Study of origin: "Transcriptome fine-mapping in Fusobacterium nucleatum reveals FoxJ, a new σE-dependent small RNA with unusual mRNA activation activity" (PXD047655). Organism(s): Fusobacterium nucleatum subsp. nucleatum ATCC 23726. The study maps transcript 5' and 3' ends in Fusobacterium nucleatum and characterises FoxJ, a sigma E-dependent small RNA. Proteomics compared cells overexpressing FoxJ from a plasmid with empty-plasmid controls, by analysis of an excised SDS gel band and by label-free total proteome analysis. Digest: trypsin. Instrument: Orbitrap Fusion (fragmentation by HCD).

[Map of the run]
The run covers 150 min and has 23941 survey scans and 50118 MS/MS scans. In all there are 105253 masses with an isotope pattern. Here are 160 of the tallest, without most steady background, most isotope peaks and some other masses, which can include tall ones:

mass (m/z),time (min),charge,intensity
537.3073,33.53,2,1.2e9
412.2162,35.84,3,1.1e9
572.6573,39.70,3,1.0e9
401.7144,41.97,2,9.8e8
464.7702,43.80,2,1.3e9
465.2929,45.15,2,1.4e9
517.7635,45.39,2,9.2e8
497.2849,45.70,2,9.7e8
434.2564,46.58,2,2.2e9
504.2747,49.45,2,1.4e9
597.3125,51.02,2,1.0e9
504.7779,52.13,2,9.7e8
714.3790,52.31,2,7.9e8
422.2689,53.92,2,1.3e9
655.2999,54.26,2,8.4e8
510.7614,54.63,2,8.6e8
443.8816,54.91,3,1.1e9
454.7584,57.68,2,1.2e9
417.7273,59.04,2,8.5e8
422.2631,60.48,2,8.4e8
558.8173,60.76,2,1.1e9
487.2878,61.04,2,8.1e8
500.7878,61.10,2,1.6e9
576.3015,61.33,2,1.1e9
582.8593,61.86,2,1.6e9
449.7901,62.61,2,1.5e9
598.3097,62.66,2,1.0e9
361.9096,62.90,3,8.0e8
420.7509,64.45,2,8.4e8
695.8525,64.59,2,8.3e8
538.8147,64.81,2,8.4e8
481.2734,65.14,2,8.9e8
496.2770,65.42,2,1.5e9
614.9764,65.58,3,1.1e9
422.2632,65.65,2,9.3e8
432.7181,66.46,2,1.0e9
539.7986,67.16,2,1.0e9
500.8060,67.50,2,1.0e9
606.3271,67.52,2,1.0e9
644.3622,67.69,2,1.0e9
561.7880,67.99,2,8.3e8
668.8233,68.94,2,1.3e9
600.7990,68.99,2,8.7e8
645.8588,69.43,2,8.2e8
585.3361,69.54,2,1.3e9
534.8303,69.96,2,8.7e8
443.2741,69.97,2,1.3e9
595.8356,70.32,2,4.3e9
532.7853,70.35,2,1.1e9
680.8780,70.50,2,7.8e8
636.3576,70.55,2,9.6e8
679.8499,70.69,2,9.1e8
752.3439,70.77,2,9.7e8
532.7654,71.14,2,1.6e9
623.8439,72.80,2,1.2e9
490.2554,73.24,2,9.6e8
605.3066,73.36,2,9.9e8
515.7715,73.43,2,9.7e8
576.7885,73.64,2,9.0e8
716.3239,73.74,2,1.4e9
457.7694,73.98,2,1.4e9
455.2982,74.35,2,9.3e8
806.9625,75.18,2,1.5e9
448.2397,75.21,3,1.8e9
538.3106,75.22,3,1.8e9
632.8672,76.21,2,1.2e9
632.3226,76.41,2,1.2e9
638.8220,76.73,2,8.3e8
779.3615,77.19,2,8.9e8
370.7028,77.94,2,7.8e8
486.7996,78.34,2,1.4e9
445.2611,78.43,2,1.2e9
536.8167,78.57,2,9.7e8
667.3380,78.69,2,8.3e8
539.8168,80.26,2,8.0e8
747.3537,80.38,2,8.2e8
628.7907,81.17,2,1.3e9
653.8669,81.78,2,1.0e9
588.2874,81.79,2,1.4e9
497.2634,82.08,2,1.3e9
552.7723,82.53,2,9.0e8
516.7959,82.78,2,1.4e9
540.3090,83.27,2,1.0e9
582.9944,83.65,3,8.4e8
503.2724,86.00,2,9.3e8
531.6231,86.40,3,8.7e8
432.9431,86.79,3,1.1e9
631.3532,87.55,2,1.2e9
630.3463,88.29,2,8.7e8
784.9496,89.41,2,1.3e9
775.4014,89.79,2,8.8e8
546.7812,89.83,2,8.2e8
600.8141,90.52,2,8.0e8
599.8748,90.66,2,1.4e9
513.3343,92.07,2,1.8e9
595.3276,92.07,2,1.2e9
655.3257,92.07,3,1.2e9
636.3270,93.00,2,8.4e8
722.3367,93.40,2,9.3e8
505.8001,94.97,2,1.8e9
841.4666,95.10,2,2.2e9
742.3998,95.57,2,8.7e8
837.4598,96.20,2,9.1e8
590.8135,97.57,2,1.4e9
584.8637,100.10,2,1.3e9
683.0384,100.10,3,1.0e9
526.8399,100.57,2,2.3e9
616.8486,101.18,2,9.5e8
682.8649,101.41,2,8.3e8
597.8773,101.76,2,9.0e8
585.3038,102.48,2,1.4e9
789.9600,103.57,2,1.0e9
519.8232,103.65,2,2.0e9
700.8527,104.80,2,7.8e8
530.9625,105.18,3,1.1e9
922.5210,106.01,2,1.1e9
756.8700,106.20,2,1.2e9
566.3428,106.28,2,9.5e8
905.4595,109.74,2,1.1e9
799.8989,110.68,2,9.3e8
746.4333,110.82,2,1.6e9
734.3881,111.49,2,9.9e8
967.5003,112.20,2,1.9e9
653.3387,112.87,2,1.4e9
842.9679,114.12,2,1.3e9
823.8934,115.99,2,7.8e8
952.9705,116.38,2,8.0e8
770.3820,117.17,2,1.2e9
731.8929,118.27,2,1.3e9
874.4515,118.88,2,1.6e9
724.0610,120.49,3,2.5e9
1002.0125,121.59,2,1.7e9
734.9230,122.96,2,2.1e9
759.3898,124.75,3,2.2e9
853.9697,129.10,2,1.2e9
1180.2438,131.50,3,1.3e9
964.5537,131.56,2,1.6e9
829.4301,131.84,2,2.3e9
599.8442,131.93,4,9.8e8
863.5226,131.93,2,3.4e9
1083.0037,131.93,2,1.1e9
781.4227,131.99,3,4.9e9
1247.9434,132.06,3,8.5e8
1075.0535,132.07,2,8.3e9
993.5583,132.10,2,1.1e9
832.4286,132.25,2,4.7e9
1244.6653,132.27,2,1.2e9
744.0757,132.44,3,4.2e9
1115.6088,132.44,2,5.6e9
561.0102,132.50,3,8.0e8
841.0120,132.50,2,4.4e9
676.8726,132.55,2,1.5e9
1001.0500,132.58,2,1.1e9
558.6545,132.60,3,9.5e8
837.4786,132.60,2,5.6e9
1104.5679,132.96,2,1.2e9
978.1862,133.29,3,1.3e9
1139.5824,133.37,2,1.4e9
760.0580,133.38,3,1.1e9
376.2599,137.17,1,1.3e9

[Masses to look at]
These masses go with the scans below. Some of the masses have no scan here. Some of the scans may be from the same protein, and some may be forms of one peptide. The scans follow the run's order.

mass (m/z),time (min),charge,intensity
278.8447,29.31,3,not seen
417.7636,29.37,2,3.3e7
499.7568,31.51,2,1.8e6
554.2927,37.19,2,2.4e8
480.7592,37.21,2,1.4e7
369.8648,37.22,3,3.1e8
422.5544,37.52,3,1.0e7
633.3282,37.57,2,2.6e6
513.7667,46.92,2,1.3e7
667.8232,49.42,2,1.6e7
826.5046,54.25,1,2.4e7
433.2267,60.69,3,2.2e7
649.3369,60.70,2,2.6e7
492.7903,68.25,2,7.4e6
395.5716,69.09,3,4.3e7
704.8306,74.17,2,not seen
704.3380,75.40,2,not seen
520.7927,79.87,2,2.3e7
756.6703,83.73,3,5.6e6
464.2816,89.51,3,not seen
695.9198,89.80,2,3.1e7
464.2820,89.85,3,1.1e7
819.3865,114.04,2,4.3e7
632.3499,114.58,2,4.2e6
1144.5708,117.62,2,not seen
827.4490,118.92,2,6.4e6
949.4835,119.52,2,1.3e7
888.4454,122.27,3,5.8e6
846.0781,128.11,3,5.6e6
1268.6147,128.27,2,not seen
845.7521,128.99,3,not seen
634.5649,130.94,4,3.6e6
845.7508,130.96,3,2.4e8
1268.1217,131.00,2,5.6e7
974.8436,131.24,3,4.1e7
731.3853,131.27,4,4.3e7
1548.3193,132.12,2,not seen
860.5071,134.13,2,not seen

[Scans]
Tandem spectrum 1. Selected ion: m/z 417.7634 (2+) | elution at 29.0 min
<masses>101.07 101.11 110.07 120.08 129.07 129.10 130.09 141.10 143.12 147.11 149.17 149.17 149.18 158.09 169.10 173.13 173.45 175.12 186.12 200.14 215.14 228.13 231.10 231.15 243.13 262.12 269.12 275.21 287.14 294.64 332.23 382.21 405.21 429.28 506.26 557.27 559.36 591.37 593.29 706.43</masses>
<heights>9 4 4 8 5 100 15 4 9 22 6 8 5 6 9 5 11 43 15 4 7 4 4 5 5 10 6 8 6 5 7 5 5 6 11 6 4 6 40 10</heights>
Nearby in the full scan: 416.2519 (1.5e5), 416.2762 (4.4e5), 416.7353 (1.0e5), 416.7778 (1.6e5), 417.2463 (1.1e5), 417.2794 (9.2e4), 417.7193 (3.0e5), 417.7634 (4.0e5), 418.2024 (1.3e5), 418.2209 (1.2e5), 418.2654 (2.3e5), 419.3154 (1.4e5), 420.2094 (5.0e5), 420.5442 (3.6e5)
Assignments: [(101.11, "a(1)"), (120.08, "immonium F"), (129.10, "y(1)-H2O"), (130.09, "y(1)-NH3"), (147.11, "y(1)"), (275.21, "y(2)"), (332.23, "y(3)"), (559.36, "y(5)"), (706.43, "y(6)")]
Best candidate: KFNLGKK, almost certain, 99%

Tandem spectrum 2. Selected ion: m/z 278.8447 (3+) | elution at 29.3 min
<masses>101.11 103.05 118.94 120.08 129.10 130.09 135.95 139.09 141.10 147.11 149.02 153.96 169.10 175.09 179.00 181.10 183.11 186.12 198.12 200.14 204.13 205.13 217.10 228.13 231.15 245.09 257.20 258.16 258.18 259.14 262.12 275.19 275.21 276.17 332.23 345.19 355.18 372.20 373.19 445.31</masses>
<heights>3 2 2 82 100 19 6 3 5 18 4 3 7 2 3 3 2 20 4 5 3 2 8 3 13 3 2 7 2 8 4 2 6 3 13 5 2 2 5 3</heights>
The same neutral mass as scan 1, in a different charge state and at about the same time. Shared peaks include scan 1's y(1), y(2) and y(3).
Assignments: [(101.11, "a(1)"), (120.08, "immonium F"), (129.10, "y(1)-H2O"), (130.09, "y(1)-NH3"), (147.11, "y(1)"), (186.12, "int(GK)"), (200.14, "int(NL-CO)"), (228.13, "int(NL)"), (257.20, "y(2)-H2O"), (258.16, "b(2)-H2O"), (258.18, "y(2)-NH3"), (259.14, "b(2)-NH3"), (262.12, "int(FN)"), (275.21, "y(2)"), (276.17, "b(2)"), (332.23, "y(3)"), (372.20, "b(3)-H2O"), (373.19, "b(3)-NH3"), (445.31, "y(4)")]
Best candidate: KFNLGKK, almost certain, 99%

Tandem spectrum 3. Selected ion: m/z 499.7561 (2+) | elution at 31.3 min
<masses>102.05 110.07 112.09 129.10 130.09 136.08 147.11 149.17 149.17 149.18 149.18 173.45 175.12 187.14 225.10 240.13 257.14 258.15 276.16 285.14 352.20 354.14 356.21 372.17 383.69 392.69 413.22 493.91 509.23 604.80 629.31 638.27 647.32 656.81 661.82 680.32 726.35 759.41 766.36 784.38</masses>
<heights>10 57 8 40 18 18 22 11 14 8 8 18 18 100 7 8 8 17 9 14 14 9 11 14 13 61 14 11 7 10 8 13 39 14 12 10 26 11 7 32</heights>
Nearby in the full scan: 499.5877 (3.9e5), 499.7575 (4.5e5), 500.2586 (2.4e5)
Assignments: [(102.05, "immonium E"), (110.07, "immonium H"), (129.10, "y(1)-H2O"), (130.09, "y(1)-NH3"), (147.11, "y(1)"), (187.14, "a(2)"), (225.10, "int(SH)"), (257.14, "int(HF-CO)"), (258.15, "y(2)-H2O"), (276.16, "y(2)"), (285.14, "int(HF)"), (352.20, "b(3)"), (354.14, "int(SHE)"), (372.17, "int(HFS)"), (383.69, "y(6)-H2O++"), (392.69, "y(6)++"), (413.22, "y(3)"), (509.23, "int(HFSH)"), (629.31, "y(5)-H2O"), (647.32, "y(5)"), (766.36, "y(6)-H2O"), (784.38, "y(6)")]
Best candidate: TIHFSHEK, almost certain, 99%

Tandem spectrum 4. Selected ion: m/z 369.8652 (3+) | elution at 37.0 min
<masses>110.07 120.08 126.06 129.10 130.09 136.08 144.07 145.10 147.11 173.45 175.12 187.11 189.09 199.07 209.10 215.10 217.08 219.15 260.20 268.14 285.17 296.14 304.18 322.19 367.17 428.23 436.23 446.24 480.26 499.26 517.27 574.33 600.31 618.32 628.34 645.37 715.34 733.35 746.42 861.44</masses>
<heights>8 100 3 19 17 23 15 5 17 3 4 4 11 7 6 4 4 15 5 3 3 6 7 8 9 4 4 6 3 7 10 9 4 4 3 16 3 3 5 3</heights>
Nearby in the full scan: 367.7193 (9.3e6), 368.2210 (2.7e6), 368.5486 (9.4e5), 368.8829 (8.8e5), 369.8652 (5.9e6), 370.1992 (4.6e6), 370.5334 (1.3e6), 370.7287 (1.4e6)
Assignments: [(120.08, "immonium F"), (129.10, "y(1)-H2O"), (130.09, "y(1)-NH3"), (147.11, "y(1)"), (187.11, "int(VD-CO)"), (189.09, "int(DT-CO)"), (199.07, "int(DT-H2O)"), (215.10, "int(VD)"), (217.08, "int(DT)"), (219.15, "a(2)"), (285.17, "int(AGR)"), (428.23, "int(GRVD)"), (574.33, "y(5)"), (628.34, "y(6)-NH3"), (645.37, "y(6)"), (746.42, "y(7)"), (861.44, "y(8)")]
Best candidate: FVDTAGRVDK, almost certain, 99%

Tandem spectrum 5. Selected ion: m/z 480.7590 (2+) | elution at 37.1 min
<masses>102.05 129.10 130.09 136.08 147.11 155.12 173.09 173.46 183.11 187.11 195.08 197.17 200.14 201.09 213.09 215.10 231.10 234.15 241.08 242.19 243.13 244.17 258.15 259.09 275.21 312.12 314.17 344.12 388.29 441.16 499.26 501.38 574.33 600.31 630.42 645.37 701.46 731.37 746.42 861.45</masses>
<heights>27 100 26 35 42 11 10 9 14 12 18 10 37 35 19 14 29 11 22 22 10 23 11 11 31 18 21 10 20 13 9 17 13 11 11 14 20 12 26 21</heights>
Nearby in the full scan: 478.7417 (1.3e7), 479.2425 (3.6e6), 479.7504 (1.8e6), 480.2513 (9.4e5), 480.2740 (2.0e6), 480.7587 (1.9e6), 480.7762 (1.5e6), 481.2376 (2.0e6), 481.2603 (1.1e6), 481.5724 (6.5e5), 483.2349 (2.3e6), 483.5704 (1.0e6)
Relative to scan 4, this peptide measures about 147.07 Da lighter. The two peak together, so the shorter may have broken off the longer in the ion source. Recurring here: that scan's y(1), y(5), y(6), y(7) and y(8).
Assignments: [(129.10, "y(1)-H2O"), (130.09, "y(1)-NH3"), (147.11, "y(1)"), (187.11, "a(2)"), (215.10, "b(2)"), (574.33, "y(5)"), (600.31, "b(6)"), (645.37, "y(6)"), (746.42, "y(7)"), (861.45, "y(8)")]
Best candidate: VDTAGRVDK, almost certain, 99%

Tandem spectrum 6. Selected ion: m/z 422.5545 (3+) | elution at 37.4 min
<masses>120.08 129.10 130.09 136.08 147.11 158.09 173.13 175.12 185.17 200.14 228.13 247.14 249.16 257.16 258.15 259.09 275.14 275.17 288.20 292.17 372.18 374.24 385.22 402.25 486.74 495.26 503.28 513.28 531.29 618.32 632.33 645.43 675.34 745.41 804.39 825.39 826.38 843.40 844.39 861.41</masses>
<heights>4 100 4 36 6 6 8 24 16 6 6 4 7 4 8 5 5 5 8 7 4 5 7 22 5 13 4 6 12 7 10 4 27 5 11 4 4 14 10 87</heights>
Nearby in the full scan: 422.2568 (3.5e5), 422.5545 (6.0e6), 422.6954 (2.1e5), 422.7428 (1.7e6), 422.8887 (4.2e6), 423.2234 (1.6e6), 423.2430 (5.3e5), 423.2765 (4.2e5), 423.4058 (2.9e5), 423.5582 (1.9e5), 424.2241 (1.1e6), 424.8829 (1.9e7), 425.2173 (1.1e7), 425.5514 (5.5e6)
Assignments: [(136.08, "immonium Y"), (158.09, "y(1)-NH3"), (175.12, "y(1)"), (200.14, "int(NL-CO)"), (228.13, "int(NL)"), (249.16, "a(2)"), (288.20, "y(2)"), (292.17, "int(YK)"), (385.22, "y(3)-NH3"), (402.25, "y(3)"), (486.74, "y(9)-NH3++"), (495.26, "y(9)++"), (513.28, "y(4)-H2O"), (531.29, "y(4)"), (618.32, "y(5)"), (675.34, "y(6)"), (804.39, "y(7)"), (843.40, "y(8)-H2O"), (844.39, "y(8)-NH3"), (861.41, "y(8)")]
Best candidate: IYKGEGSENLR, almost certain, 99%

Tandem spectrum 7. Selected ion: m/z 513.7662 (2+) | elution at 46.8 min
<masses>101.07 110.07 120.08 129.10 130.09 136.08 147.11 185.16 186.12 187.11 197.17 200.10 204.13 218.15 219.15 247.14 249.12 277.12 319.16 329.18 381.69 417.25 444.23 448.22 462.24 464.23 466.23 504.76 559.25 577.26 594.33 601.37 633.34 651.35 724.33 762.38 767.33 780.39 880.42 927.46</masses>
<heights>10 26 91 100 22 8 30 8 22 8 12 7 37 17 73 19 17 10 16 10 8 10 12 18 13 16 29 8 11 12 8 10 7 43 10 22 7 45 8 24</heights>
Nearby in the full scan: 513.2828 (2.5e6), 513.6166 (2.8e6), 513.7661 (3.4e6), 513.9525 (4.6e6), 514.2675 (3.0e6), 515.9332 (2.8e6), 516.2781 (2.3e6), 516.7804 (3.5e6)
Assignments: [(120.08, "immonium F"), (129.10, "y(1)-H2O"), (130.09, "y(1)-NH3"), (147.11, "y(1)"), (186.12, "y(2)-H2O"), (187.11, "y(2)-NH3"), (204.13, "y(2)"), (219.15, "a(2)"), (247.14, "b(2)"), (249.12, "int(FE-CO)"), (277.12, "int(FE)"), (319.16, "y(3)"), (381.69, "y(7)-H2O++"), (448.22, "y(4)-H2O"), (462.24, "int(FEGK)"), (464.23, "y(8)++"), (466.23, "y(4)"), (504.76, "precursor-H2O++"), (594.33, "y(5)"), (651.35, "y(6)"), (762.38, "y(7)-H2O"), (780.39, "y(7)"), (880.42, "b(8)"), (927.46, "y(8)")]
Best candidate: VFEGKFN[Deamidated]GK, almost certain, 99%

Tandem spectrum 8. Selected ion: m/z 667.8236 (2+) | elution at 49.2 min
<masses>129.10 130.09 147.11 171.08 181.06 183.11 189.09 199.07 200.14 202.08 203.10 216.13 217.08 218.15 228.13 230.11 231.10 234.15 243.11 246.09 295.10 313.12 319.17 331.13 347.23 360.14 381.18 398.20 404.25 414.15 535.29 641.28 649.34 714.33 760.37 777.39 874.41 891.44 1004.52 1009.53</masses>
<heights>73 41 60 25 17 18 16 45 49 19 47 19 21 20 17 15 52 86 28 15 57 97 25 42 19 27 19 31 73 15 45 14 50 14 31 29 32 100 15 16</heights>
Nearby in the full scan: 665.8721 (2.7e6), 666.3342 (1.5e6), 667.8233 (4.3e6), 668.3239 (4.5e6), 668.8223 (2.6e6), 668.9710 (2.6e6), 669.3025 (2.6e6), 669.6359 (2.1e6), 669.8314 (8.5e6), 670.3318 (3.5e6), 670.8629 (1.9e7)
Assignments: [(129.10, "y(1)-H2O"), (130.09, "y(1)-NH3"), (147.11, "y(1)"), (189.09, "a(2)"), (199.07, "b(2)-H2O"), (200.14, "int(NI-CO)"), (202.08, "int(SN)"), (216.13, "y(2)-H2O"), (217.08, "b(2)"), (228.13, "int(NI)"), (234.15, "y(2)"), (243.11, "int(NQ)"), (246.09, "int(NM)"), (313.12, "b(3)-H2O"), (331.13, "b(3)"), (347.23, "y(3)"), (404.25, "y(4)"), (535.29, "y(5)"), (649.34, "y(6)"), (760.37, "y(7)-NH3"), (777.39, "y(7)"), (874.41, "y(8)-NH3"), (891.44, "y(8)"), (1004.52, "y(9)")]
Best candidate: ESNINQNMGLSK, almost certain, 99%

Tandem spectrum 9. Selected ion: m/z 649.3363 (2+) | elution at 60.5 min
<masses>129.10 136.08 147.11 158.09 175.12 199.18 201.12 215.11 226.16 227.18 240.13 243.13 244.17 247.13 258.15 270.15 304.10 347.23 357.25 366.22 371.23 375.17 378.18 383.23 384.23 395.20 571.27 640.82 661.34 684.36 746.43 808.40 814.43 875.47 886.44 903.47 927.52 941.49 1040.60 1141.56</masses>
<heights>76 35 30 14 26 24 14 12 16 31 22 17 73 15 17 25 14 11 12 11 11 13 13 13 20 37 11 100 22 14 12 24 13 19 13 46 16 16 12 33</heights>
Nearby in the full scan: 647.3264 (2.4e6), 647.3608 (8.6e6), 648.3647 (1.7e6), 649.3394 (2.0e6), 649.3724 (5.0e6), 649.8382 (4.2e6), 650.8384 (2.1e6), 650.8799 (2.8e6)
Assignments: [(136.08, "immonium Y"), (158.09, "y(1)-NH3"), (175.12, "y(1)"), (215.11, "y(2)-NH3"), (378.18, "y(3)-NH3"), (395.20, "y(3)"), (640.82, "precursor-NH3++"), (661.34, "b(6)"), (808.40, "y(7)"), (875.47, "a(8)"), (886.44, "b(8)-NH3"), (903.47, "b(8)"), (1141.56, "y(10)")]
Best candidate: RGYIGNLEYGR, almost certain, 99%
Looks chimeric with: KEILEQAELPK (2+, m/z 649.37): y(1) 147.11, y(2) 244.17, b(2) 258.15, y(3) 357.25, b(3) 371.23, y(7) 814.43, y(8) 927.52, b(8) 941.49, y(9) 1040.60

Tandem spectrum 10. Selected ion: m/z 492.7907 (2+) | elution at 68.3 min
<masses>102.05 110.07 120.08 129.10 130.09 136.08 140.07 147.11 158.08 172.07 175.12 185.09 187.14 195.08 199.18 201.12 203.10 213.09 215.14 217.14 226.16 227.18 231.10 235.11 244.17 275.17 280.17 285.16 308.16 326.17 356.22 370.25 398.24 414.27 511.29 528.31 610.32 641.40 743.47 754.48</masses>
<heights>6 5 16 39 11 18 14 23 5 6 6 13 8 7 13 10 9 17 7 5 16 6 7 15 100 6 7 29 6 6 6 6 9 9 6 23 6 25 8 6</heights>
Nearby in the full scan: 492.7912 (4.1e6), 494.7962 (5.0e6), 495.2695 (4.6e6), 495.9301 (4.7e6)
Assignments: [(102.05, "a(1)"), (129.10, "y(1)-H2O"), (130.09, "y(1)-NH3"), (147.11, "y(1)"), (172.07, "int(NG)"), (187.14, "int(TI-CO)"), (199.18, "int(II-CO)"), (203.10, "a(2)"), (213.09, "b(2)-H2O"), (215.14, "int(TI)"), (226.16, "y(2)-H2O"), (227.18, "int(II)"), (231.10, "b(2)"), (244.17, "y(2)"), (285.16, "int(ING)"), (326.17, "b(3)-H2O"), (398.24, "int(IING)"), (414.27, "y(4)"), (511.29, "y(5)-NH3"), (528.31, "y(5)"), (610.32, "b(6)-H2O"), (641.40, "y(6)"), (754.48, "y(7)")]
Best candidate: ETIINGLPK, almost certain, 99%

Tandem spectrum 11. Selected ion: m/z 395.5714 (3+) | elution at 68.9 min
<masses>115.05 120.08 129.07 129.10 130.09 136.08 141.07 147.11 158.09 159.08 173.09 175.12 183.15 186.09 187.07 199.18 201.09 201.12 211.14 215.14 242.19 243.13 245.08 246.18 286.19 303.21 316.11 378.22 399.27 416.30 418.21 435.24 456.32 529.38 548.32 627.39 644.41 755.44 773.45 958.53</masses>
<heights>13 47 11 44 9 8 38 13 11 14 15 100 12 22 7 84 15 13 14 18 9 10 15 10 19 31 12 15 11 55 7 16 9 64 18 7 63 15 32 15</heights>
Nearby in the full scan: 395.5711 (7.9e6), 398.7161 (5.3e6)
Assignments: [(115.05, "int(GG)"), (129.07, "int(GA)"), (158.09, "y(1)-NH3"), (173.09, "int(AE-CO)"), (175.12, "y(1)"), (186.09, "int(GGA)"), (199.18, "a(2)"), (201.09, "int(AE)"), (242.19, "int(LK)"), (245.08, "int(ED)"), (286.19, "y(2)-NH3"), (303.21, "y(2)"), (316.11, "int(AED)"), (378.22, "y(6)-H2O++"), (399.27, "y(3)-NH3"), (416.30, "y(3)"), (529.38, "y(4)"), (627.39, "y(5)-NH3"), (644.41, "y(5)"), (755.44, "y(6)-H2O"), (773.45, "y(6)"), (958.53, "y(9)")]
Best candidate: LIGGAEDILKR, almost certain, 99%

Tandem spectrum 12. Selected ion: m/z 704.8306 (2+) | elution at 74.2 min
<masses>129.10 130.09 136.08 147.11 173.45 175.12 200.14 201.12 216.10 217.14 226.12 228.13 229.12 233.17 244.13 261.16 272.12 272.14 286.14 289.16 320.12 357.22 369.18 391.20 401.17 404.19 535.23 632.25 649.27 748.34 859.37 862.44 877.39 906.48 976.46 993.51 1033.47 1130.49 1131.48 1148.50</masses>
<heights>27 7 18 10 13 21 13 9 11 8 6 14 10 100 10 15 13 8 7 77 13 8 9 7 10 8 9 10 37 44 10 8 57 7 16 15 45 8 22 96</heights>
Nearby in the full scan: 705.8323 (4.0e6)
Assignments: [(175.12, "y(1)"), (201.12, "int(LN[Deamidated]-CO)"), (229.12, "int(LN[Deamidated])"), (233.17, "a(2)"), (261.16, "b(2)"), (272.12, "int(N[Deamidated]GV)"), (272.14, "y(2)-NH3"), (286.14, "int(LN[Deamidated]G)"), (289.16, "y(2)"), (401.17, "int(N[Deamidated]GVE)"), (404.19, "y(3)"), (535.23, "y(4)"), (632.25, "y(5)-NH3"), (649.27, "y(5)"), (748.34, "y(6)"), (859.37, "y(7)-H2O"), (877.39, "y(7)"), (976.46, "y(8)"), (1033.47, "y(9)"), (1130.49, "y(10)-H2O"), (1131.48, "y(10)-NH3"), (1148.50, "y(10)")]
Best candidate: FLN[Deamidated]GVEVNMDNR, almost certain, 99%

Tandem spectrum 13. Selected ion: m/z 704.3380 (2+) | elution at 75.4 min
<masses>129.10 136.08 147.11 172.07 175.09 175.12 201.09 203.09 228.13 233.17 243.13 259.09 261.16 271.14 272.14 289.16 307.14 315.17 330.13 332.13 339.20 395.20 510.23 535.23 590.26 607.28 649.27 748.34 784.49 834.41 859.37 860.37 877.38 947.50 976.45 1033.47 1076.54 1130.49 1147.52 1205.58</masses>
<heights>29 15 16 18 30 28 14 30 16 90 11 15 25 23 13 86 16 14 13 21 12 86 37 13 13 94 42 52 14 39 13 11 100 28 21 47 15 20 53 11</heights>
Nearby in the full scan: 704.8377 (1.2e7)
Relative to scan 12, this peptide measures about 0.99 Da lighter. Recurring here: scan 12's y(1), y(2), y(4), y(5), y(6), y(7), y(8) and y(9). Moved by the same mass: scan 12's y(10) to 1147.52.
Assignments: [(172.07, "int(NG)"), (175.12, "y(1)"), (228.13, "int(LN)"), (233.17, "a(2)"), (261.16, "b(2)"), (271.14, "int(NGV)"), (272.14, "y(2)-NH3"), (289.16, "y(2)"), (535.23, "y(4)"), (649.27, "y(5)"), (748.34, "y(6)"), (859.37, "y(7)-H2O"), (860.37, "y(7)-NH3"), (877.38, "y(7)"), (976.45, "y(8)"), (1033.47, "y(9)"), (1130.49, "y(10)-NH3"), (1147.52, "y(10)")]
Best candidate: FLNGVEVNMDNR, almost certain, 99%

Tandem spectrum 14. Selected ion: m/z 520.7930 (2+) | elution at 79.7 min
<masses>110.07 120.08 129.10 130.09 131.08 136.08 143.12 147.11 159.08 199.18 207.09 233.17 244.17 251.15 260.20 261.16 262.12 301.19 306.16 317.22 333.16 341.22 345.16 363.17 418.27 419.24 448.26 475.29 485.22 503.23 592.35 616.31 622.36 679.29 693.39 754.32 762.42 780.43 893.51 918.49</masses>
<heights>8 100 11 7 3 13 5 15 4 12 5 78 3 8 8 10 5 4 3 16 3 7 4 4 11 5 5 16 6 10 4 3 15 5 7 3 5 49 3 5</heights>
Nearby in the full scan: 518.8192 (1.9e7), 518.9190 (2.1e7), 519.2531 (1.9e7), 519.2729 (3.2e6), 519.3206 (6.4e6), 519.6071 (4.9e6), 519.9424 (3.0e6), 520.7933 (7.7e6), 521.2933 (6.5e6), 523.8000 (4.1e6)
Assignments: [(120.08, "immonium F"), (129.10, "y(1)-H2O"), (130.09, "y(1)-NH3"), (131.08, "int(SA-CO)"), (147.11, "y(1)"), (159.08, "int(SA)"), (233.17, "a(2)"), (260.20, "y(2)"), (261.16, "b(2)"), (317.22, "y(3)"), (363.17, "int(SAFG)"), (418.27, "y(4)"), (475.29, "y(5)"), (622.36, "y(6)"), (693.39, "y(7)"), (762.42, "y(8)-H2O"), (780.43, "y(8)"), (893.51, "y(9)")]
Best candidate: FISAFGTGIK, almost certain, 99%

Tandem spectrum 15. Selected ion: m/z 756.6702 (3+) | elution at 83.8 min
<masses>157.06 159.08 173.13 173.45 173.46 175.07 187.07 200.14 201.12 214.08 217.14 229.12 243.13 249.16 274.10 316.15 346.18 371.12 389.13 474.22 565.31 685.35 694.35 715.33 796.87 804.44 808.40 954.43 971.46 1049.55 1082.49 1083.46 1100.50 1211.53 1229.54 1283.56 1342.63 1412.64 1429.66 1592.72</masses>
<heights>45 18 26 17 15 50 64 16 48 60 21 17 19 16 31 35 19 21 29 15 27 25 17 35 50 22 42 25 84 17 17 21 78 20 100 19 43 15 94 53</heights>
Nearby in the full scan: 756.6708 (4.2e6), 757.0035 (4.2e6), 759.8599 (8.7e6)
Assignments: [(157.06, "b(2)-H2O"), (159.08, "int(GE-CO)"), (173.13, "int(SL-CO)"), (175.07, "b(2)"), (187.07, "int(GE)"), (201.12, "int(SL)"), (214.08, "b(3)-H2O"), (229.12, "int(DI)"), (243.13, "int(LE)"), (274.10, "int(SGE)"), (316.15, "int(SDI)"), (389.13, "int(GESD)"), (565.31, "y(4)"), (694.35, "y(5)"), (715.33, "y(11)++"), (796.87, "y(12)++"), (808.40, "y(6)"), (954.43, "y(15)++"), (971.46, "y(7)"), (1082.49, "y(8)-H2O"), (1100.50, "y(8)"), (1211.53, "y(9)-H2O"), (1229.54, "y(9)"), (1342.63, "y(10)"), (1412.64, "y(11)-NH3"), (1429.66, "y(11)"), (1592.72, "y(12)")]
Best candidate: SSGESDIYSLEEYNERFDK, almost certain, 99%

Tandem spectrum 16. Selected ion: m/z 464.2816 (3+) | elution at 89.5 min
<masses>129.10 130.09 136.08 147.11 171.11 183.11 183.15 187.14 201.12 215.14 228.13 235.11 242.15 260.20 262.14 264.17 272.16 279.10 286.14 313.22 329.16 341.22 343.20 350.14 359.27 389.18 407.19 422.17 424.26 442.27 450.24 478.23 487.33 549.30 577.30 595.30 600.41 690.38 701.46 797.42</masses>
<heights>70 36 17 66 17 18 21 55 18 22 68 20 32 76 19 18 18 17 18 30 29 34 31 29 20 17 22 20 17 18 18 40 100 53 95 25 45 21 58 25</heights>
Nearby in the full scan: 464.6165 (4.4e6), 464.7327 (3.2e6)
Assignments: [(129.10, "y(1)-H2O"), (130.09, "y(1)-NH3"), (136.08, "immonium Y"), (147.11, "y(1)"), (171.11, "int(AV)"), (187.14, "int(IT-CO)"), (215.14, "int(IT)"), (228.13, "int(GAV)"), (242.15, "int(LGA)"), (260.20, "y(2)"), (264.17, "a(2)"), (272.16, "int(TLG)"), (279.10, "int(YD)"), (286.14, "int(DAV)"), (341.22, "int(LGAV)"), (343.20, "int(TLGA)"), (350.14, "int(YDA)"), (359.27, "y(3)"), (389.18, "b(3)-H2O"), (407.19, "b(3)"), (450.24, "a(4)"), (478.23, "b(4)"), (487.33, "y(5)"), (549.30, "a(5)"), (577.30, "b(5)"), (600.41, "y(6)"), (690.38, "b(6)"), (701.46, "y(7)")]
Best candidate: KYDAVITLGAVIK, almost certain, 99%

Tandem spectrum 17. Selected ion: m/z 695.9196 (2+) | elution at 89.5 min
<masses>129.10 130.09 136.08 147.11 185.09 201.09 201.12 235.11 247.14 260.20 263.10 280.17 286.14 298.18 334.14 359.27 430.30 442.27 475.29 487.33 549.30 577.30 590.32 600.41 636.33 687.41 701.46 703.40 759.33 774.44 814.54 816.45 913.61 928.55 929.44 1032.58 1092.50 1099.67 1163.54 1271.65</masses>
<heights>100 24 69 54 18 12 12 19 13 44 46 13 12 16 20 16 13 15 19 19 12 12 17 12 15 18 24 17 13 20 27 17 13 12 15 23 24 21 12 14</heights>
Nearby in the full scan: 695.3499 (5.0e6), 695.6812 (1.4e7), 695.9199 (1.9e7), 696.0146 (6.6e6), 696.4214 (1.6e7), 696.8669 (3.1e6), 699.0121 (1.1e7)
The same neutral mass as scan 16, in a different charge state and at about the same time. The peaks in common include scan 16's b(5), y(1), y(2), y(3), y(5), y(6) and y(7).
Assignments: [(129.10, "y(1)-H2O"), (130.09, "y(1)-NH3"), (136.08, "immonium Y"), (147.11, "y(1)"), (260.20, "y(2)"), (286.14, "int(DAV)"), (359.27, "y(3)"), (430.30, "y(4)"), (487.33, "y(5)"), (549.30, "a(5)"), (577.30, "b(5)"), (600.41, "y(6)"), (687.41, "precursor-NH3++"), (701.46, "y(7)"), (814.54, "y(8)"), (913.61, "y(9)"), (1032.58, "b(10)"), (1099.67, "y(11)")]
Best candidate: KYDAVITLGAVIK, almost certain, 99%

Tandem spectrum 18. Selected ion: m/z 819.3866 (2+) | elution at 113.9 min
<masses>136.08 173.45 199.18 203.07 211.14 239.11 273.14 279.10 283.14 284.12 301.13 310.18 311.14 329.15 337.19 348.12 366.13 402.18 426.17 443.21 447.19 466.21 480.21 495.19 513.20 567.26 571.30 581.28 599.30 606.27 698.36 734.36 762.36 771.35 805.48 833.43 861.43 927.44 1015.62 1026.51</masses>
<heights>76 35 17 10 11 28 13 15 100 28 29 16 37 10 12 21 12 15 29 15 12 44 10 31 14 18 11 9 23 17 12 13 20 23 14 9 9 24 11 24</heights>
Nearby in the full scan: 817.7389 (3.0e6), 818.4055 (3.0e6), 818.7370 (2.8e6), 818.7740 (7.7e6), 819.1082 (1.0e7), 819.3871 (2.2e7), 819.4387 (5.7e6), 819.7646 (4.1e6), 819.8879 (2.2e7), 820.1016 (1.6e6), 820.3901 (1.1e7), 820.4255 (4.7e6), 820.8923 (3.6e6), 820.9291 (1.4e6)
Assignments: [(136.08, "immonium Y"), (203.07, "int(DS)"), (239.11, "int(TH)"), (273.14, "int(HY-CO)"), (279.10, "int(YD)"), (283.14, "a(2)"), (301.13, "int(HY)"), (311.14, "b(2)"), (329.15, "y(2)"), (348.12, "int(YDS-H2O)"), (366.13, "int(YDS)"), (402.18, "int(THY)"), (426.17, "b(3)"), (443.21, "int(GFTH)"), (466.21, "y(3)"), (495.19, "b(4)-H2O"), (513.20, "b(4)"), (567.26, "y(4)"), (771.35, "y(6)"), (927.44, "y(8)"), (1026.51, "y(9)")]
Best candidate: FYDSVVGVGFTHYF, almost certain, 99%

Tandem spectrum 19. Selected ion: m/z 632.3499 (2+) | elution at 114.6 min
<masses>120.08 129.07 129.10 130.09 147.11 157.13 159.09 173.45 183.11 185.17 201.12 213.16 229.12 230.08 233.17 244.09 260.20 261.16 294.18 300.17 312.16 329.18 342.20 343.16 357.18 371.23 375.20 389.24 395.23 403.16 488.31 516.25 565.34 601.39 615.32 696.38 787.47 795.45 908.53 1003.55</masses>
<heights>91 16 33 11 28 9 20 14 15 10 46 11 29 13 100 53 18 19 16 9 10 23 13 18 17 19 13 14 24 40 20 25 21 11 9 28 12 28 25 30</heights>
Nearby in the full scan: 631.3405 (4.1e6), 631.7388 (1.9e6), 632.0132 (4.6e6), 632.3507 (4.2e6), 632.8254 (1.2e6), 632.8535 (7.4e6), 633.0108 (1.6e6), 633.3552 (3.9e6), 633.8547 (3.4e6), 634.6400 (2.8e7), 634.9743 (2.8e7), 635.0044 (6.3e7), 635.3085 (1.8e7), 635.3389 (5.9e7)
Assignments: [(120.08, "immonium F"), (129.10, "y(1)-H2O"), (130.09, "y(1)-NH3"), (147.11, "y(1)"), (159.09, "immonium W"), (183.11, "int(IS-H2O)"), (185.17, "int(LV-CO)"), (201.12, "int(IS)"), (213.16, "int(LV)"), (229.12, "int(VE)"), (233.17, "a(2)"), (260.20, "y(2)"), (261.16, "b(2)"), (300.17, "int(WL)"), (342.20, "int(LVE)"), (371.23, "y(3)-H2O"), (389.24, "y(3)"), (403.16, "int(SEW)"), (488.31, "y(4)"), (516.25, "int(ISEW)"), (601.39, "y(5)"), (787.47, "y(6)"), (1003.55, "y(8)")]
Best candidate: FISEWLVELK, highly likely, 90%

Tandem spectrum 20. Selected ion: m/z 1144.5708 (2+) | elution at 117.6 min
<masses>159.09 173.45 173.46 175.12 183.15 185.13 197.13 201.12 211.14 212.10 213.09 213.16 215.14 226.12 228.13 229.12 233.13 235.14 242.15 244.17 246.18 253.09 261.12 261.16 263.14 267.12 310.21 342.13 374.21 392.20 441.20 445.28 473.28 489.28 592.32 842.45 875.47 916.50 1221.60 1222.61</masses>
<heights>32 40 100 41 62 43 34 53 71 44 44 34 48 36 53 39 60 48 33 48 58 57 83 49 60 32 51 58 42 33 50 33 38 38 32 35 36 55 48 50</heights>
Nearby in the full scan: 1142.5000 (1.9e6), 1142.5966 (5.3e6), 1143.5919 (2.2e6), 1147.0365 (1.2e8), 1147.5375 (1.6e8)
Assignments: [(235.14, "a(2)"), (261.16, "y(2)"), (263.14, "b(2)"), (392.20, "y(3)"), (592.32, "y(5)")]
Best candidate: VYAEDIKDDSSVLFLSIMNK with an M+1 precursor, about even, 55%

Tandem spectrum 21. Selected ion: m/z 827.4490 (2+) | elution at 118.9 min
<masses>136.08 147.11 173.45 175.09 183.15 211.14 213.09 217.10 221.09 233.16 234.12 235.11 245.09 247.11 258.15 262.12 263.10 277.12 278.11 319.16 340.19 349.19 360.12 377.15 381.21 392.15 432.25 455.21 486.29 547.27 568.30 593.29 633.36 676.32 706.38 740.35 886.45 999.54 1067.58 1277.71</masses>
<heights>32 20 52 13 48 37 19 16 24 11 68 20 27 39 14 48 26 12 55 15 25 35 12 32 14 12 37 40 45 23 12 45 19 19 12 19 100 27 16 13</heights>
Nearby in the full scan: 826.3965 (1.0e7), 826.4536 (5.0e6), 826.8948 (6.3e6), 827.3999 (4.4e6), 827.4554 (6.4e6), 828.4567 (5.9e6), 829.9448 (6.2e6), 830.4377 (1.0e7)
Assignments: [(136.08, "immonium Y"), (147.11, "y(1)"), (221.09, "b(2)"), (258.15, "y(2)-H2O"), (278.11, "b(3)"), (340.19, "int(PIE)"), (486.29, "y(4)"), (633.36, "y(5)"), (1067.58, "y(9)"), (1277.71, "y(11)")]
Best candidate: YGGVPIFSTVFPIEK, almost certain, 99%
Looks chimeric with: NFDFELPIEDLGDK (2+, m/z 826.40): b(2) 262.12, y(3) 319.16, b(3) 377.15, y(4) 432.25, y(5) 547.27, y(6) 676.32, y(8) 886.45, y(9) 999.54

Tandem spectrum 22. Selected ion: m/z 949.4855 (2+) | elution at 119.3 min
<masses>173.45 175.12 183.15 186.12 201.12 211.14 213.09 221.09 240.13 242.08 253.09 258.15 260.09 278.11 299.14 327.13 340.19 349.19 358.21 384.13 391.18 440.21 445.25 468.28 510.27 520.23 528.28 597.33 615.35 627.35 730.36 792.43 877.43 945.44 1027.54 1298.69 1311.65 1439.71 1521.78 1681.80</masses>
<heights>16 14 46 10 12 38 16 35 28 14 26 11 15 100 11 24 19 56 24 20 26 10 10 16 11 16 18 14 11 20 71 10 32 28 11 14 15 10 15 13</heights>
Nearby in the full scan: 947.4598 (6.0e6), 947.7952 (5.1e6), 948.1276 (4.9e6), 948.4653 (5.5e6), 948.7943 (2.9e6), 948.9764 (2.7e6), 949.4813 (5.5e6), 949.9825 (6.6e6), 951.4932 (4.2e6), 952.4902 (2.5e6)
Compared with scan 21, this peptide measures about 244.07 Da heavier. Recurring here: scan 21's b(2) and b(3). Moved by the same mass: scan 21's y(1) to 391.18 (y(3) here), y(4) to 730.36 (y(6) here), y(5) to 877.43 (y(7) here), y(9) to 1311.65 (y(11) here), y(11) to 1521.78 (y(13) here).
Assignments: [(221.09, "b(2)"), (278.11, "b(3)"), (340.19, "int(PIE)"), (358.21, "int(PIF)"), (391.18, "y(3)"), (445.25, "int(PIFS)"), (468.28, "int(PIEK)"), (520.23, "y(4)"), (597.33, "int(PIEKE)"), (730.36, "y(6)"), (877.43, "y(7)"), (1311.65, "y(11)"), (1521.78, "y(13)")]
Best candidate: YGGVPIFSTVFPIEKED, almost certain, 99%

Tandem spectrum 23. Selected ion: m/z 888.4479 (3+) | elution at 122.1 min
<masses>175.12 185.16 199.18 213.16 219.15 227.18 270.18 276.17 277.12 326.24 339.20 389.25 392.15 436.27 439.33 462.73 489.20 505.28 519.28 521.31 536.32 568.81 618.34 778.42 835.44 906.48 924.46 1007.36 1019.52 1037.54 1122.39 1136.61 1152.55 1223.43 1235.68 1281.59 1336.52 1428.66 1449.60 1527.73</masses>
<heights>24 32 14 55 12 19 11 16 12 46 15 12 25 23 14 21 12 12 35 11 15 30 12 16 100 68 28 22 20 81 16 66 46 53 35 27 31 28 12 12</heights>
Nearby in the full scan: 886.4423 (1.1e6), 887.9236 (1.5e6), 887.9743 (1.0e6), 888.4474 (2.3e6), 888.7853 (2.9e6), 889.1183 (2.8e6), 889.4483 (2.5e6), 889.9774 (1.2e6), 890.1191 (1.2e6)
Assignments: [(175.12, "y(1)"), (276.17, "y(2)"), (277.12, "int(EF)"), (389.25, "y(3)"), (392.15, "int(EFD)"), (436.27, "b(4)"), (462.73, "b(8)++"), (489.20, "int(PEFD)"), (519.28, "b(9)++"), (536.32, "y(4)"), (568.81, "b(10)++"), (618.34, "b(11)++"), (778.42, "y(6)"), (835.44, "y(7)"), (906.48, "y(8)"), (924.46, "b(8)"), (1037.54, "b(9)"), (1136.61, "b(10)"), (1152.55, "y(10)"), (1235.68, "b(11)"), (1281.59, "y(11)"), (1428.66, "y(12)"), (1527.73, "y(13)")]
Best candidate: KGIHPEFDLVVFEDMAGNQFLTR, almost certain, 99%
Looks chimeric with: VLLLITDMC[Carbamidomethyl]SMYC[Carbamidomethyl]R (2+, m/z 887.92): b(2) 213.16, b(3) 326.24, b(4) 439.33, y(7) 1007.36, y(8) 1122.39, y(9) 1223.43, y(10) 1336.52, y(11) 1449.60

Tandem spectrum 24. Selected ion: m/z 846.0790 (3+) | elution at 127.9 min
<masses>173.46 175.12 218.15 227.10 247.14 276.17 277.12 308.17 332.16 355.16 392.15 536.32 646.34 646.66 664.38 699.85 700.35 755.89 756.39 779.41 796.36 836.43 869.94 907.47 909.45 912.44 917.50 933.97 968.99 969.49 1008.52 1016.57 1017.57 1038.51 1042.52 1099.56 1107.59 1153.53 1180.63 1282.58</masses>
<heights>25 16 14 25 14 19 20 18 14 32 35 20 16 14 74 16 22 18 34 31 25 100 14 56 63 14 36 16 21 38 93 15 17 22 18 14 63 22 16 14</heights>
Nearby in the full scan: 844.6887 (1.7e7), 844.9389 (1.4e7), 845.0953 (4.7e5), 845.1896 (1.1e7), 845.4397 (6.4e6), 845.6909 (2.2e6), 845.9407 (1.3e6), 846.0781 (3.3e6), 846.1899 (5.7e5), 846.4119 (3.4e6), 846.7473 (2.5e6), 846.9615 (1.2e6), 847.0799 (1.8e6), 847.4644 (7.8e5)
Compared with scan 23, this peptide measures about 127.11 Da lighter. The peaks in common include scan 23's y(1), y(2) and y(4).
Assignments: [(175.12, "y(1)"), (227.10, "int(PE)"), (247.14, "int(VF)"), (276.17, "y(2)"), (277.12, "int(EF)"), (308.17, "b(3)"), (392.15, "int(EFD)"), (536.32, "y(4)"), (664.38, "y(5)"), (779.41, "y(6)"), (796.36, "b(7)"), (836.43, "y(7)"), (907.47, "y(8)"), (909.45, "b(8)"), (1008.52, "b(9)"), (1038.51, "y(9)"), (1107.59, "b(10)"), (1153.53, "y(10)"), (1282.58, "y(11)")]
Best candidate: GIHPEFDLVVFEDMAGN[Deamidated]QFLTR, almost certain, 98%

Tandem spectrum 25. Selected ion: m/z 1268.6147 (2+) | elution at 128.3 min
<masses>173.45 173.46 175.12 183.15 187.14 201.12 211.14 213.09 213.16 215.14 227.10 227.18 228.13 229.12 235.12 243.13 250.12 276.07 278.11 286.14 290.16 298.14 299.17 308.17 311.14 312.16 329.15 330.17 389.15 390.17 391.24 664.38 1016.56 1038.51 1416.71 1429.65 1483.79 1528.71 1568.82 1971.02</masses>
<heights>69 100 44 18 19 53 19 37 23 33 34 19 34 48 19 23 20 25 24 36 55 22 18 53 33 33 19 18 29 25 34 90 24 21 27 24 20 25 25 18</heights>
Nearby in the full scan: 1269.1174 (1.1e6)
Same neutral mass as scan 24, at another charge and at about the same time. Recurring here: scan 24's b(3), y(1), y(5) and y(9).
Assignments: [(175.12, "y(1)"), (290.16, "b(3)-H2O"), (308.17, "b(3)"), (664.38, "y(5)"), (1038.51, "y(9)"), (1429.65, "y(12)"), (1528.71, "y(13)")]
Best candidate: GIHPEFDLVVFEDMAGN[Deamidated]QFLTR, highly likely, 90%

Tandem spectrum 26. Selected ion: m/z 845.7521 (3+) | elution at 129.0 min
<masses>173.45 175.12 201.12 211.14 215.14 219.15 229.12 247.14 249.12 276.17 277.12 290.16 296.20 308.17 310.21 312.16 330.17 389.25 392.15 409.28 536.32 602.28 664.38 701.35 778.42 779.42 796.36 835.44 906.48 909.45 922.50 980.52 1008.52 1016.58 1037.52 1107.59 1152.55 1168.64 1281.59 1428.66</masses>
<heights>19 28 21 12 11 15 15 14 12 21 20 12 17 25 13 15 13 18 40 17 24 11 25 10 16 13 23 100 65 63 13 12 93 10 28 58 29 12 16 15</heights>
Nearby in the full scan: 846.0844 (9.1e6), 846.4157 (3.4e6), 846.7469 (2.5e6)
Relative to scan 25, the neutral mass is about 0.98 Da lighter. Shared peaks include that scan's b(3), y(1) and y(5). Moved by the same mass: that scan's y(9) to 1037.52, y(12) to 1428.66.
Assignments: [(175.12, "y(1)"), (201.12, "int(DL-CO)"), (215.14, "int(LT)"), (219.15, "int(VF-CO)"), (229.12, "int(DL)"), (247.14, "int(VF)"), (249.12, "int(EF-CO)"), (276.17, "y(2)"), (277.12, "int(EF)"), (290.16, "b(3)-H2O"), (308.17, "b(3)"), (389.25, "y(3)"), (392.15, "int(EFD)"), (536.32, "y(4)"), (602.28, "int(PEFDL)"), (664.38, "y(5)"), (701.35, "int(PEFDLV)"), (778.42, "y(6)"), (796.36, "b(7)"), (835.44, "y(7)"), (906.48, "y(8)"), (909.45, "b(8)"), (980.52, "a(9)"), (1008.52, "b(9)"), (1037.52, "y(9)"), (1107.59, "b(10)"), (1152.55, "y(10)"), (1281.59, "y(11)"), (1428.66, "y(12)")]
Best candidate: GIHPEFDLVVFEDMAGNQFLTR, almost certain, 99%
Looks chimeric with: LPVVLFVTGGGFVGSLK (2+, m/z 845.50): b(2) 211.14, b(3) 310.21, b(4) 409.28, y(10) 922.50, y(12) 1168.64

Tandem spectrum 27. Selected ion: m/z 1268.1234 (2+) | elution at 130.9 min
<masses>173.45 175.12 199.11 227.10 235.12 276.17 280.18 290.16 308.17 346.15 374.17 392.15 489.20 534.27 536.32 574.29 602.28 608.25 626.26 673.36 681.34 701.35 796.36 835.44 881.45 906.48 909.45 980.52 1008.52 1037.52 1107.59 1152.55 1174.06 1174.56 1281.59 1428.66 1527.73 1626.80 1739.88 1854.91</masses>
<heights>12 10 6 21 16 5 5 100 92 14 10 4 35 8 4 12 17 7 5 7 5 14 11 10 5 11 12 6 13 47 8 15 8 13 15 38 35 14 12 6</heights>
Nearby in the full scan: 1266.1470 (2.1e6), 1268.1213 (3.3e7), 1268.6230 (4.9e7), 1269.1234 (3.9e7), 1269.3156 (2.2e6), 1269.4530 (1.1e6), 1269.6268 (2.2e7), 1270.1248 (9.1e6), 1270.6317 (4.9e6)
Same neutral mass as scan 26, in a different charge state, but 2 min later. Recurring here: that scan's y(2), y(4), y(7), y(8), y(9), y(10), y(11) and y(12).
Assignments: [(175.12, "y(1)"), (199.11, "int(PE-CO)"), (227.10, "int(PE)"), (235.12, "int(HP)"), (276.17, "y(2)"), (280.18, "a(3)"), (290.16, "b(3)-H2O"), (308.17, "b(3)"), (374.17, "int(PEF)"), (392.15, "int(EFD)"), (489.20, "int(PEFD)"), (534.27, "b(5)"), (536.32, "y(4)"), (602.28, "int(PEFDL)"), (681.34, "b(6)"), (701.35, "int(PEFDLV)"), (796.36, "b(7)"), (835.44, "y(7)"), (881.45, "a(8)"), (906.48, "y(8)"), (909.45, "b(8)"), (980.52, "a(9)"), (1008.52, "b(9)"), (1037.52, "y(9)"), (1107.59, "b(10)"), (1152.55, "y(10)"), (1174.06, "y(20)-H2O++"), (1174.56, "y(20)-NH3++"), (1281.59, "y(11)"), (1428.66, "y(12)"), (1527.73, "y(13)"), (1626.80, "y(14)"), (1739.88, "y(15)"), (1854.91, "y(16)")]
Best candidate: GIHPEFDLVVFEDMAGNQFLTR, almost certain, 99%

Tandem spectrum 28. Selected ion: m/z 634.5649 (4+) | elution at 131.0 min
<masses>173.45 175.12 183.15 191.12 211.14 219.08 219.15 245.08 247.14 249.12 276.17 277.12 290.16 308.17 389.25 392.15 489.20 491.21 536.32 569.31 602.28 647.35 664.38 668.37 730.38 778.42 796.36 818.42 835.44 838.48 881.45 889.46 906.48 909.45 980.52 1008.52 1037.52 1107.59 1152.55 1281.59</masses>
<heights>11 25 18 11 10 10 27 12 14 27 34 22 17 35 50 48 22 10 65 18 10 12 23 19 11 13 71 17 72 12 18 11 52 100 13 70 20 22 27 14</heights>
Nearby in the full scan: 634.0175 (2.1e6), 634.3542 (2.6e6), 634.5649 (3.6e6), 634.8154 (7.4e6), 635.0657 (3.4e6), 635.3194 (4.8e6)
The same neutral mass as scan 27, in a different charge state and at about the same time. Recurring here: scan 27's y(1), y(2), y(4), y(7), y(8), y(9), y(10) and y(11).
Assignments: [(175.12, "y(1)"), (219.15, "int(VF-CO)"), (245.08, "int(ED)"), (247.14, "int(VF)"), (249.12, "int(EF-CO)"), (276.17, "y(2)"), (277.12, "int(EF)"), (290.16, "b(3)-H2O"), (308.17, "b(3)"), (389.25, "y(3)"), (392.15, "int(EFD)"), (489.20, "int(PEFD)"), (491.21, "int(VFED)"), (536.32, "y(4)"), (602.28, "int(PEFDL)"), (647.35, "y(5)-NH3"), (664.38, "y(5)"), (778.42, "y(6)"), (796.36, "b(7)"), (818.42, "y(7)-NH3"), (835.44, "y(7)"), (881.45, "a(8)"), (889.46, "y(8)-NH3"), (906.48, "y(8)"), (909.45, "b(8)"), (980.52, "a(9)"), (1008.52, "b(9)"), (1037.52, "y(9)"), (1107.59, "b(10)"), (1152.55, "y(10)"), (1281.59, "y(11)")]
Best candidate: GIHPEFDLVVFEDMAGNQFLTR, almost certain, 99%

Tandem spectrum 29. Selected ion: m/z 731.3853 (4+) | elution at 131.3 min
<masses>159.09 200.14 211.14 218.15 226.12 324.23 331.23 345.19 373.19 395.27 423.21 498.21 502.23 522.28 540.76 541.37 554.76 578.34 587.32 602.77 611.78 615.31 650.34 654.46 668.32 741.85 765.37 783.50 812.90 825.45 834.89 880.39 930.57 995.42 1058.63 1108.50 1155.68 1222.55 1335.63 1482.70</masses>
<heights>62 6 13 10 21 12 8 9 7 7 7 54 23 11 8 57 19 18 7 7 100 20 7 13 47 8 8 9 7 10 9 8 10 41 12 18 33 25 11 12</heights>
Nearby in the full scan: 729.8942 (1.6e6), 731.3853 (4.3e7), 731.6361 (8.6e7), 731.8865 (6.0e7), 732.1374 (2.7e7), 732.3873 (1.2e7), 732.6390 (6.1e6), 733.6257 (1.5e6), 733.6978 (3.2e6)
Assignments: [(159.09, "immonium W"), (200.14, "y(2)-H2O"), (211.14, "int(IP)"), (218.15, "y(2)"), (226.12, "int(PGA)"), (324.23, "int(IPL)"), (331.23, "y(3)"), (373.19, "int(PGAF)"), (395.27, "int(PLIA)"), (423.21, "b(3)"), (498.21, "b(8)++"), (502.23, "int(PGAFE)"), (522.28, "b(4)"), (541.37, "y(5)"), (554.76, "b(9)++"), (578.34, "y(11)++"), (602.77, "b(10)-H2O++"), (611.78, "b(10)++"), (615.31, "int(PGAFEI)"), (650.34, "b(5)"), (654.46, "y(6)"), (668.32, "b(11)++"), (741.85, "b(12)++"), (765.37, "b(6)"), (783.50, "y(7)"), (834.89, "b(13)++"), (880.39, "b(7)"), (930.57, "y(8)"), (995.42, "b(8)"), (1058.63, "y(10)"), (1108.50, "b(9)"), (1155.68, "y(11)"), (1222.55, "b(10)"), (1335.63, "b(11)"), (1482.70, "b(12)")]
Best candidate: RHEVQDDDINLFWVPGAFEIPLIAK, almost certain, 99%

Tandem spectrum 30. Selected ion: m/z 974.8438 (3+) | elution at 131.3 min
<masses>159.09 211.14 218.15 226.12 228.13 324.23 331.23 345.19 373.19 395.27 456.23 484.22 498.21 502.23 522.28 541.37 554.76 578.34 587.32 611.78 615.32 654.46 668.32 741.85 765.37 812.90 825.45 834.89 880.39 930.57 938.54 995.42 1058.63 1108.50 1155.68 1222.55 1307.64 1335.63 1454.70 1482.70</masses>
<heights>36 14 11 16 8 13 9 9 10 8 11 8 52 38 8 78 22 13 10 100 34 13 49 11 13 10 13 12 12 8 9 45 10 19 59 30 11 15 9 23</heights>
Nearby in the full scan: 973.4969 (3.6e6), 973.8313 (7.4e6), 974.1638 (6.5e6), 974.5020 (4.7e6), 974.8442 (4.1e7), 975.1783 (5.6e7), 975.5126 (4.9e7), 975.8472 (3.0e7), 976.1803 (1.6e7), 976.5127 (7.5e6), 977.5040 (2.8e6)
Same neutral mass as scan 29, in a different charge state and at about the same time. The peaks in common include that scan's y(2), y(3), y(5), y(6), y(8), y(10), y(11) and y(11)++.
Assignments: [(159.09, "immonium W"), (211.14, "int(IP)"), (218.15, "y(2)"), (226.12, "int(PGA)"), (228.13, "int(VQ)"), (324.23, "int(IPL)"), (331.23, "y(3)"), (373.19, "int(PGAF)"), (395.27, "int(PLIA)"), (498.21, "b(8)++"), (502.23, "int(PGAFE)"), (522.28, "b(4)"), (541.37, "y(5)"), (554.76, "b(9)++"), (578.34, "y(11)++"), (611.78, "b(10)++"), (615.32, "int(PGAFEI)"), (654.46, "y(6)"), (668.32, "b(11)++"), (741.85, "b(12)++"), (765.37, "b(6)"), (834.89, "b(13)++"), (880.39, "b(7)"), (930.57, "y(8)"), (995.42, "b(8)"), (1058.63, "y(10)"), (1108.50, "b(9)"), (1155.68, "y(11)"), (1222.55, "b(10)"), (1307.64, "a(11)"), (1335.63, "b(11)"), (1454.70, "a(12)"), (1482.70, "b(12)")]
Best candidate: RHEVQDDDINLFWVPGAFEIPLIAK, almost certain, 99%

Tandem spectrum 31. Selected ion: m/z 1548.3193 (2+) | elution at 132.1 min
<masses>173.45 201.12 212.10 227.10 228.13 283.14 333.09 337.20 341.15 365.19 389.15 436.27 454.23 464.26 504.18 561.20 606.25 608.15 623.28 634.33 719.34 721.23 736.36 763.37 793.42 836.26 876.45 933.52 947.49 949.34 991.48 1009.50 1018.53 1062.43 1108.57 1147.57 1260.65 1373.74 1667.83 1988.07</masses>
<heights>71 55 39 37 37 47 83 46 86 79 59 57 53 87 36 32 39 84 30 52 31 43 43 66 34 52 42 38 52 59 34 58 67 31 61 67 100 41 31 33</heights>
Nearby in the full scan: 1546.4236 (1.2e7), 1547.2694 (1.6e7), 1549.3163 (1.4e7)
Assignments: [(228.13, "b(3)"), (337.20, "a(4)"), (365.19, "b(4)"), (436.27, "a(5)"), (464.26, "b(5)"), (793.42, "b(8)"), (991.48, "b(10)-H2O"), (1009.50, "b(10)"), (1108.57, "b(11)"), (1988.07, "y(18)")]
Best candidate: GVAHVSLESEVPVIFGVLTTNSIEEAIER, about even, 60%

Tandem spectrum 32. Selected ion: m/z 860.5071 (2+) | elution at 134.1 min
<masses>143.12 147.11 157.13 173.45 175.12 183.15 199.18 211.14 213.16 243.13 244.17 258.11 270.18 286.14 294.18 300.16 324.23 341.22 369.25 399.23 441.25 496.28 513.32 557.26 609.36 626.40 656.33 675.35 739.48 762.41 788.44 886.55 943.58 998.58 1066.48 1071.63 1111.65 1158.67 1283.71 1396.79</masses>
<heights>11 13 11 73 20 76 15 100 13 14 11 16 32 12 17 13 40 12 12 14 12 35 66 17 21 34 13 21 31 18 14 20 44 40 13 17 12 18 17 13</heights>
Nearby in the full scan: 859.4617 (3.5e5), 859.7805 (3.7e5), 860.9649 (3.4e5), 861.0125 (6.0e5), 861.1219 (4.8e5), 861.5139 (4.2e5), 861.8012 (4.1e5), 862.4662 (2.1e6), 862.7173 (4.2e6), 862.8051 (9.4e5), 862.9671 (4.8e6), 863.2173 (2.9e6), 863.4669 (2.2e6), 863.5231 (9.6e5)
Assignments: [(147.11, "y(1)"), (183.15, "a(2)"), (211.14, "b(2)"), (286.14, "int(LGD)"), (294.18, "y(2)"), (324.23, "b(3)"), (399.23, "int(ILGD)"), (441.25, "y(3)"), (609.36, "b(6)"), (675.35, "y(5)"), (788.44, "y(6)"), (998.58, "y(8)"), (1283.71, "y(11)"), (1396.79, "y(12)")]
Best candidate: IPILGDIPIISFFFK, almost certain, 99%

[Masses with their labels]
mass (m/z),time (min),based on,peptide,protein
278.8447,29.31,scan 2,KFNLGKK,rpmE
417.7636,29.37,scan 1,KFNLGKK,rpmE
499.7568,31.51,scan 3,TIHFSHEK,ATPase AAA-type core domain-containing protein (D5REN2)
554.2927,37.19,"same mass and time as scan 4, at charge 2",FVDTAGRVDK,rpmE
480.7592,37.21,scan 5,VDTAGRVDK,rpmE
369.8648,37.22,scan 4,FVDTAGRVDK,rpmE
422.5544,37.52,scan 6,IYKGEGSENLR,Outer membrane protein (D5RDL1)
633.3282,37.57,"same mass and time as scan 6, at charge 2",IYKGEGSENLR,Outer membrane protein (D5RDL1)
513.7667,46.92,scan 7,VFEGKFN[Deamidated]GK,ribH
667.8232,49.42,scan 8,ESNINQNMGLSK,Outer membrane protein (D5RDL1)
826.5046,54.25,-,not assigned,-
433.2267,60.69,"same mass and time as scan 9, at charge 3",RGYIGNLEYGR,Outer membrane protein (D5RDL1)
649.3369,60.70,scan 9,RGYIGNLEYGR,Outer membrane protein (D5RDL1)
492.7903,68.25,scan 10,ETIINGLPK,ATPase AAA-type core domain-containing protein (D5REN2)
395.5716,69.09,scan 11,LIGGAEDILKR,ribH
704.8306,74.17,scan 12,FLN[Deamidated]GVEVNMDNR,Outer membrane protein (D5RDL1)
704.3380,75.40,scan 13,FLNGVEVNMDNR,Outer membrane protein (D5RDL1)
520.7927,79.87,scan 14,FISAFGTGIK,ATPase AAA-type core domain-containing protein (D5REN2)
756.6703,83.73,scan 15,SSGESDIYSLEEYNERFDK,ATPase AAA-type core domain-containing protein (D5REN2)
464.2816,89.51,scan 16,KYDAVITLGAVIK,ribH
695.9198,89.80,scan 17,KYDAVITLGAVIK,ribH
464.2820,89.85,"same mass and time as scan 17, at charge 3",KYDAVITLGAVIK,ribH
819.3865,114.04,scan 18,FYDSVVGVGFTHYF,Outer membrane protein (D5RDL1)
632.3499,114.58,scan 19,FISEWLVELK,ATPase AAA-type core domain-containing protein (D5REN2)
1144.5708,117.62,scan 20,VYAEDIKDDSSVLFLSIMNK with an M+1 precursor (uncertain),"ATPase AAA-type core domain-containing protein (D5REN2), if the peptide is right"
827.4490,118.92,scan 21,YGGVPIFSTVFPIEK,ATPase AAA-type core domain-containing protein (D5REN2)
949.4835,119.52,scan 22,YGGVPIFSTVFPIEKED,ATPase AAA-type core domain-containing protein (D5REN2)
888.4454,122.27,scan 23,KGIHPEFDLVVFEDMAGNQFLTR,rpmE
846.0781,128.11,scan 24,GIHPEFDLVVFEDMAGN[Deamidated]QFLTR,rpmE
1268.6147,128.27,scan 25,GIHPEFDLVVFEDMAGN[Deamidated]QFLTR,rpmE
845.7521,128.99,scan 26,GIHPEFDLVVFEDMAGNQFLTR,rpmE
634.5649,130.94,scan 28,GIHPEFDLVVFEDMAGNQFLTR,rpmE
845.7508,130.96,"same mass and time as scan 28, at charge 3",GIHPEFDLVVFEDMAGNQFLTR,rpmE
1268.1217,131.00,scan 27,GIHPEFDLVVFEDMAGNQFLTR,rpmE
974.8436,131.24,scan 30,RHEVQDDDINLFWVPGAFEIPLIAK,ribH
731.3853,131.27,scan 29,RHEVQDDDINLFWVPGAFEIPLIAK,ribH
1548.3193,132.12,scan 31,GVAHVSLESEVPVIFGVLTTNSIEEAIER (uncertain),"ribH, if the peptide is right"
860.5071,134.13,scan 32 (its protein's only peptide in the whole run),IPILGDIPIISFFFK,gspD (rests on one peptide)

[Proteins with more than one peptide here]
- Scans 1, 2, 4, 5, 23, 24, 25, 26, 27 and 28: 5 peptides of Large ribosomal subunit protein bL31 (rpmE, Q8RG36). These scans cover residues 3-25, 62-71 and 75-81 of its 81 residues.
- Scans 3, 10, 14, 15, 19, 21 and 22: 7 peptides of ATPase AAA-type core domain-containing protein (HMPREF0397_1667, D5REN2). These scans cover residues 72-80, 124-133, 241-250, 319-326, 417-435 and 446-462 of its 462 residues. Scan 20 may belong here too.
- Scans 6, 8, 9, 12, 13 and 18: 5 peptides of Outer membrane protein (HMPREF0397_1296, D5RDL1). These scans cover residues 36-47, 139-149, 167-177, 196-207 and 247-260 of its 260 residues.
- Scans 7, 11, 16, 17, 29 and 30: 4 peptides of 6,7-dimethyl-8-ribityllumazine synthase (ribH, Q8RIR4). These scans cover residues 3-11, 30-64 and 71-83 of its 153 residues. Scan 31 may belong here too.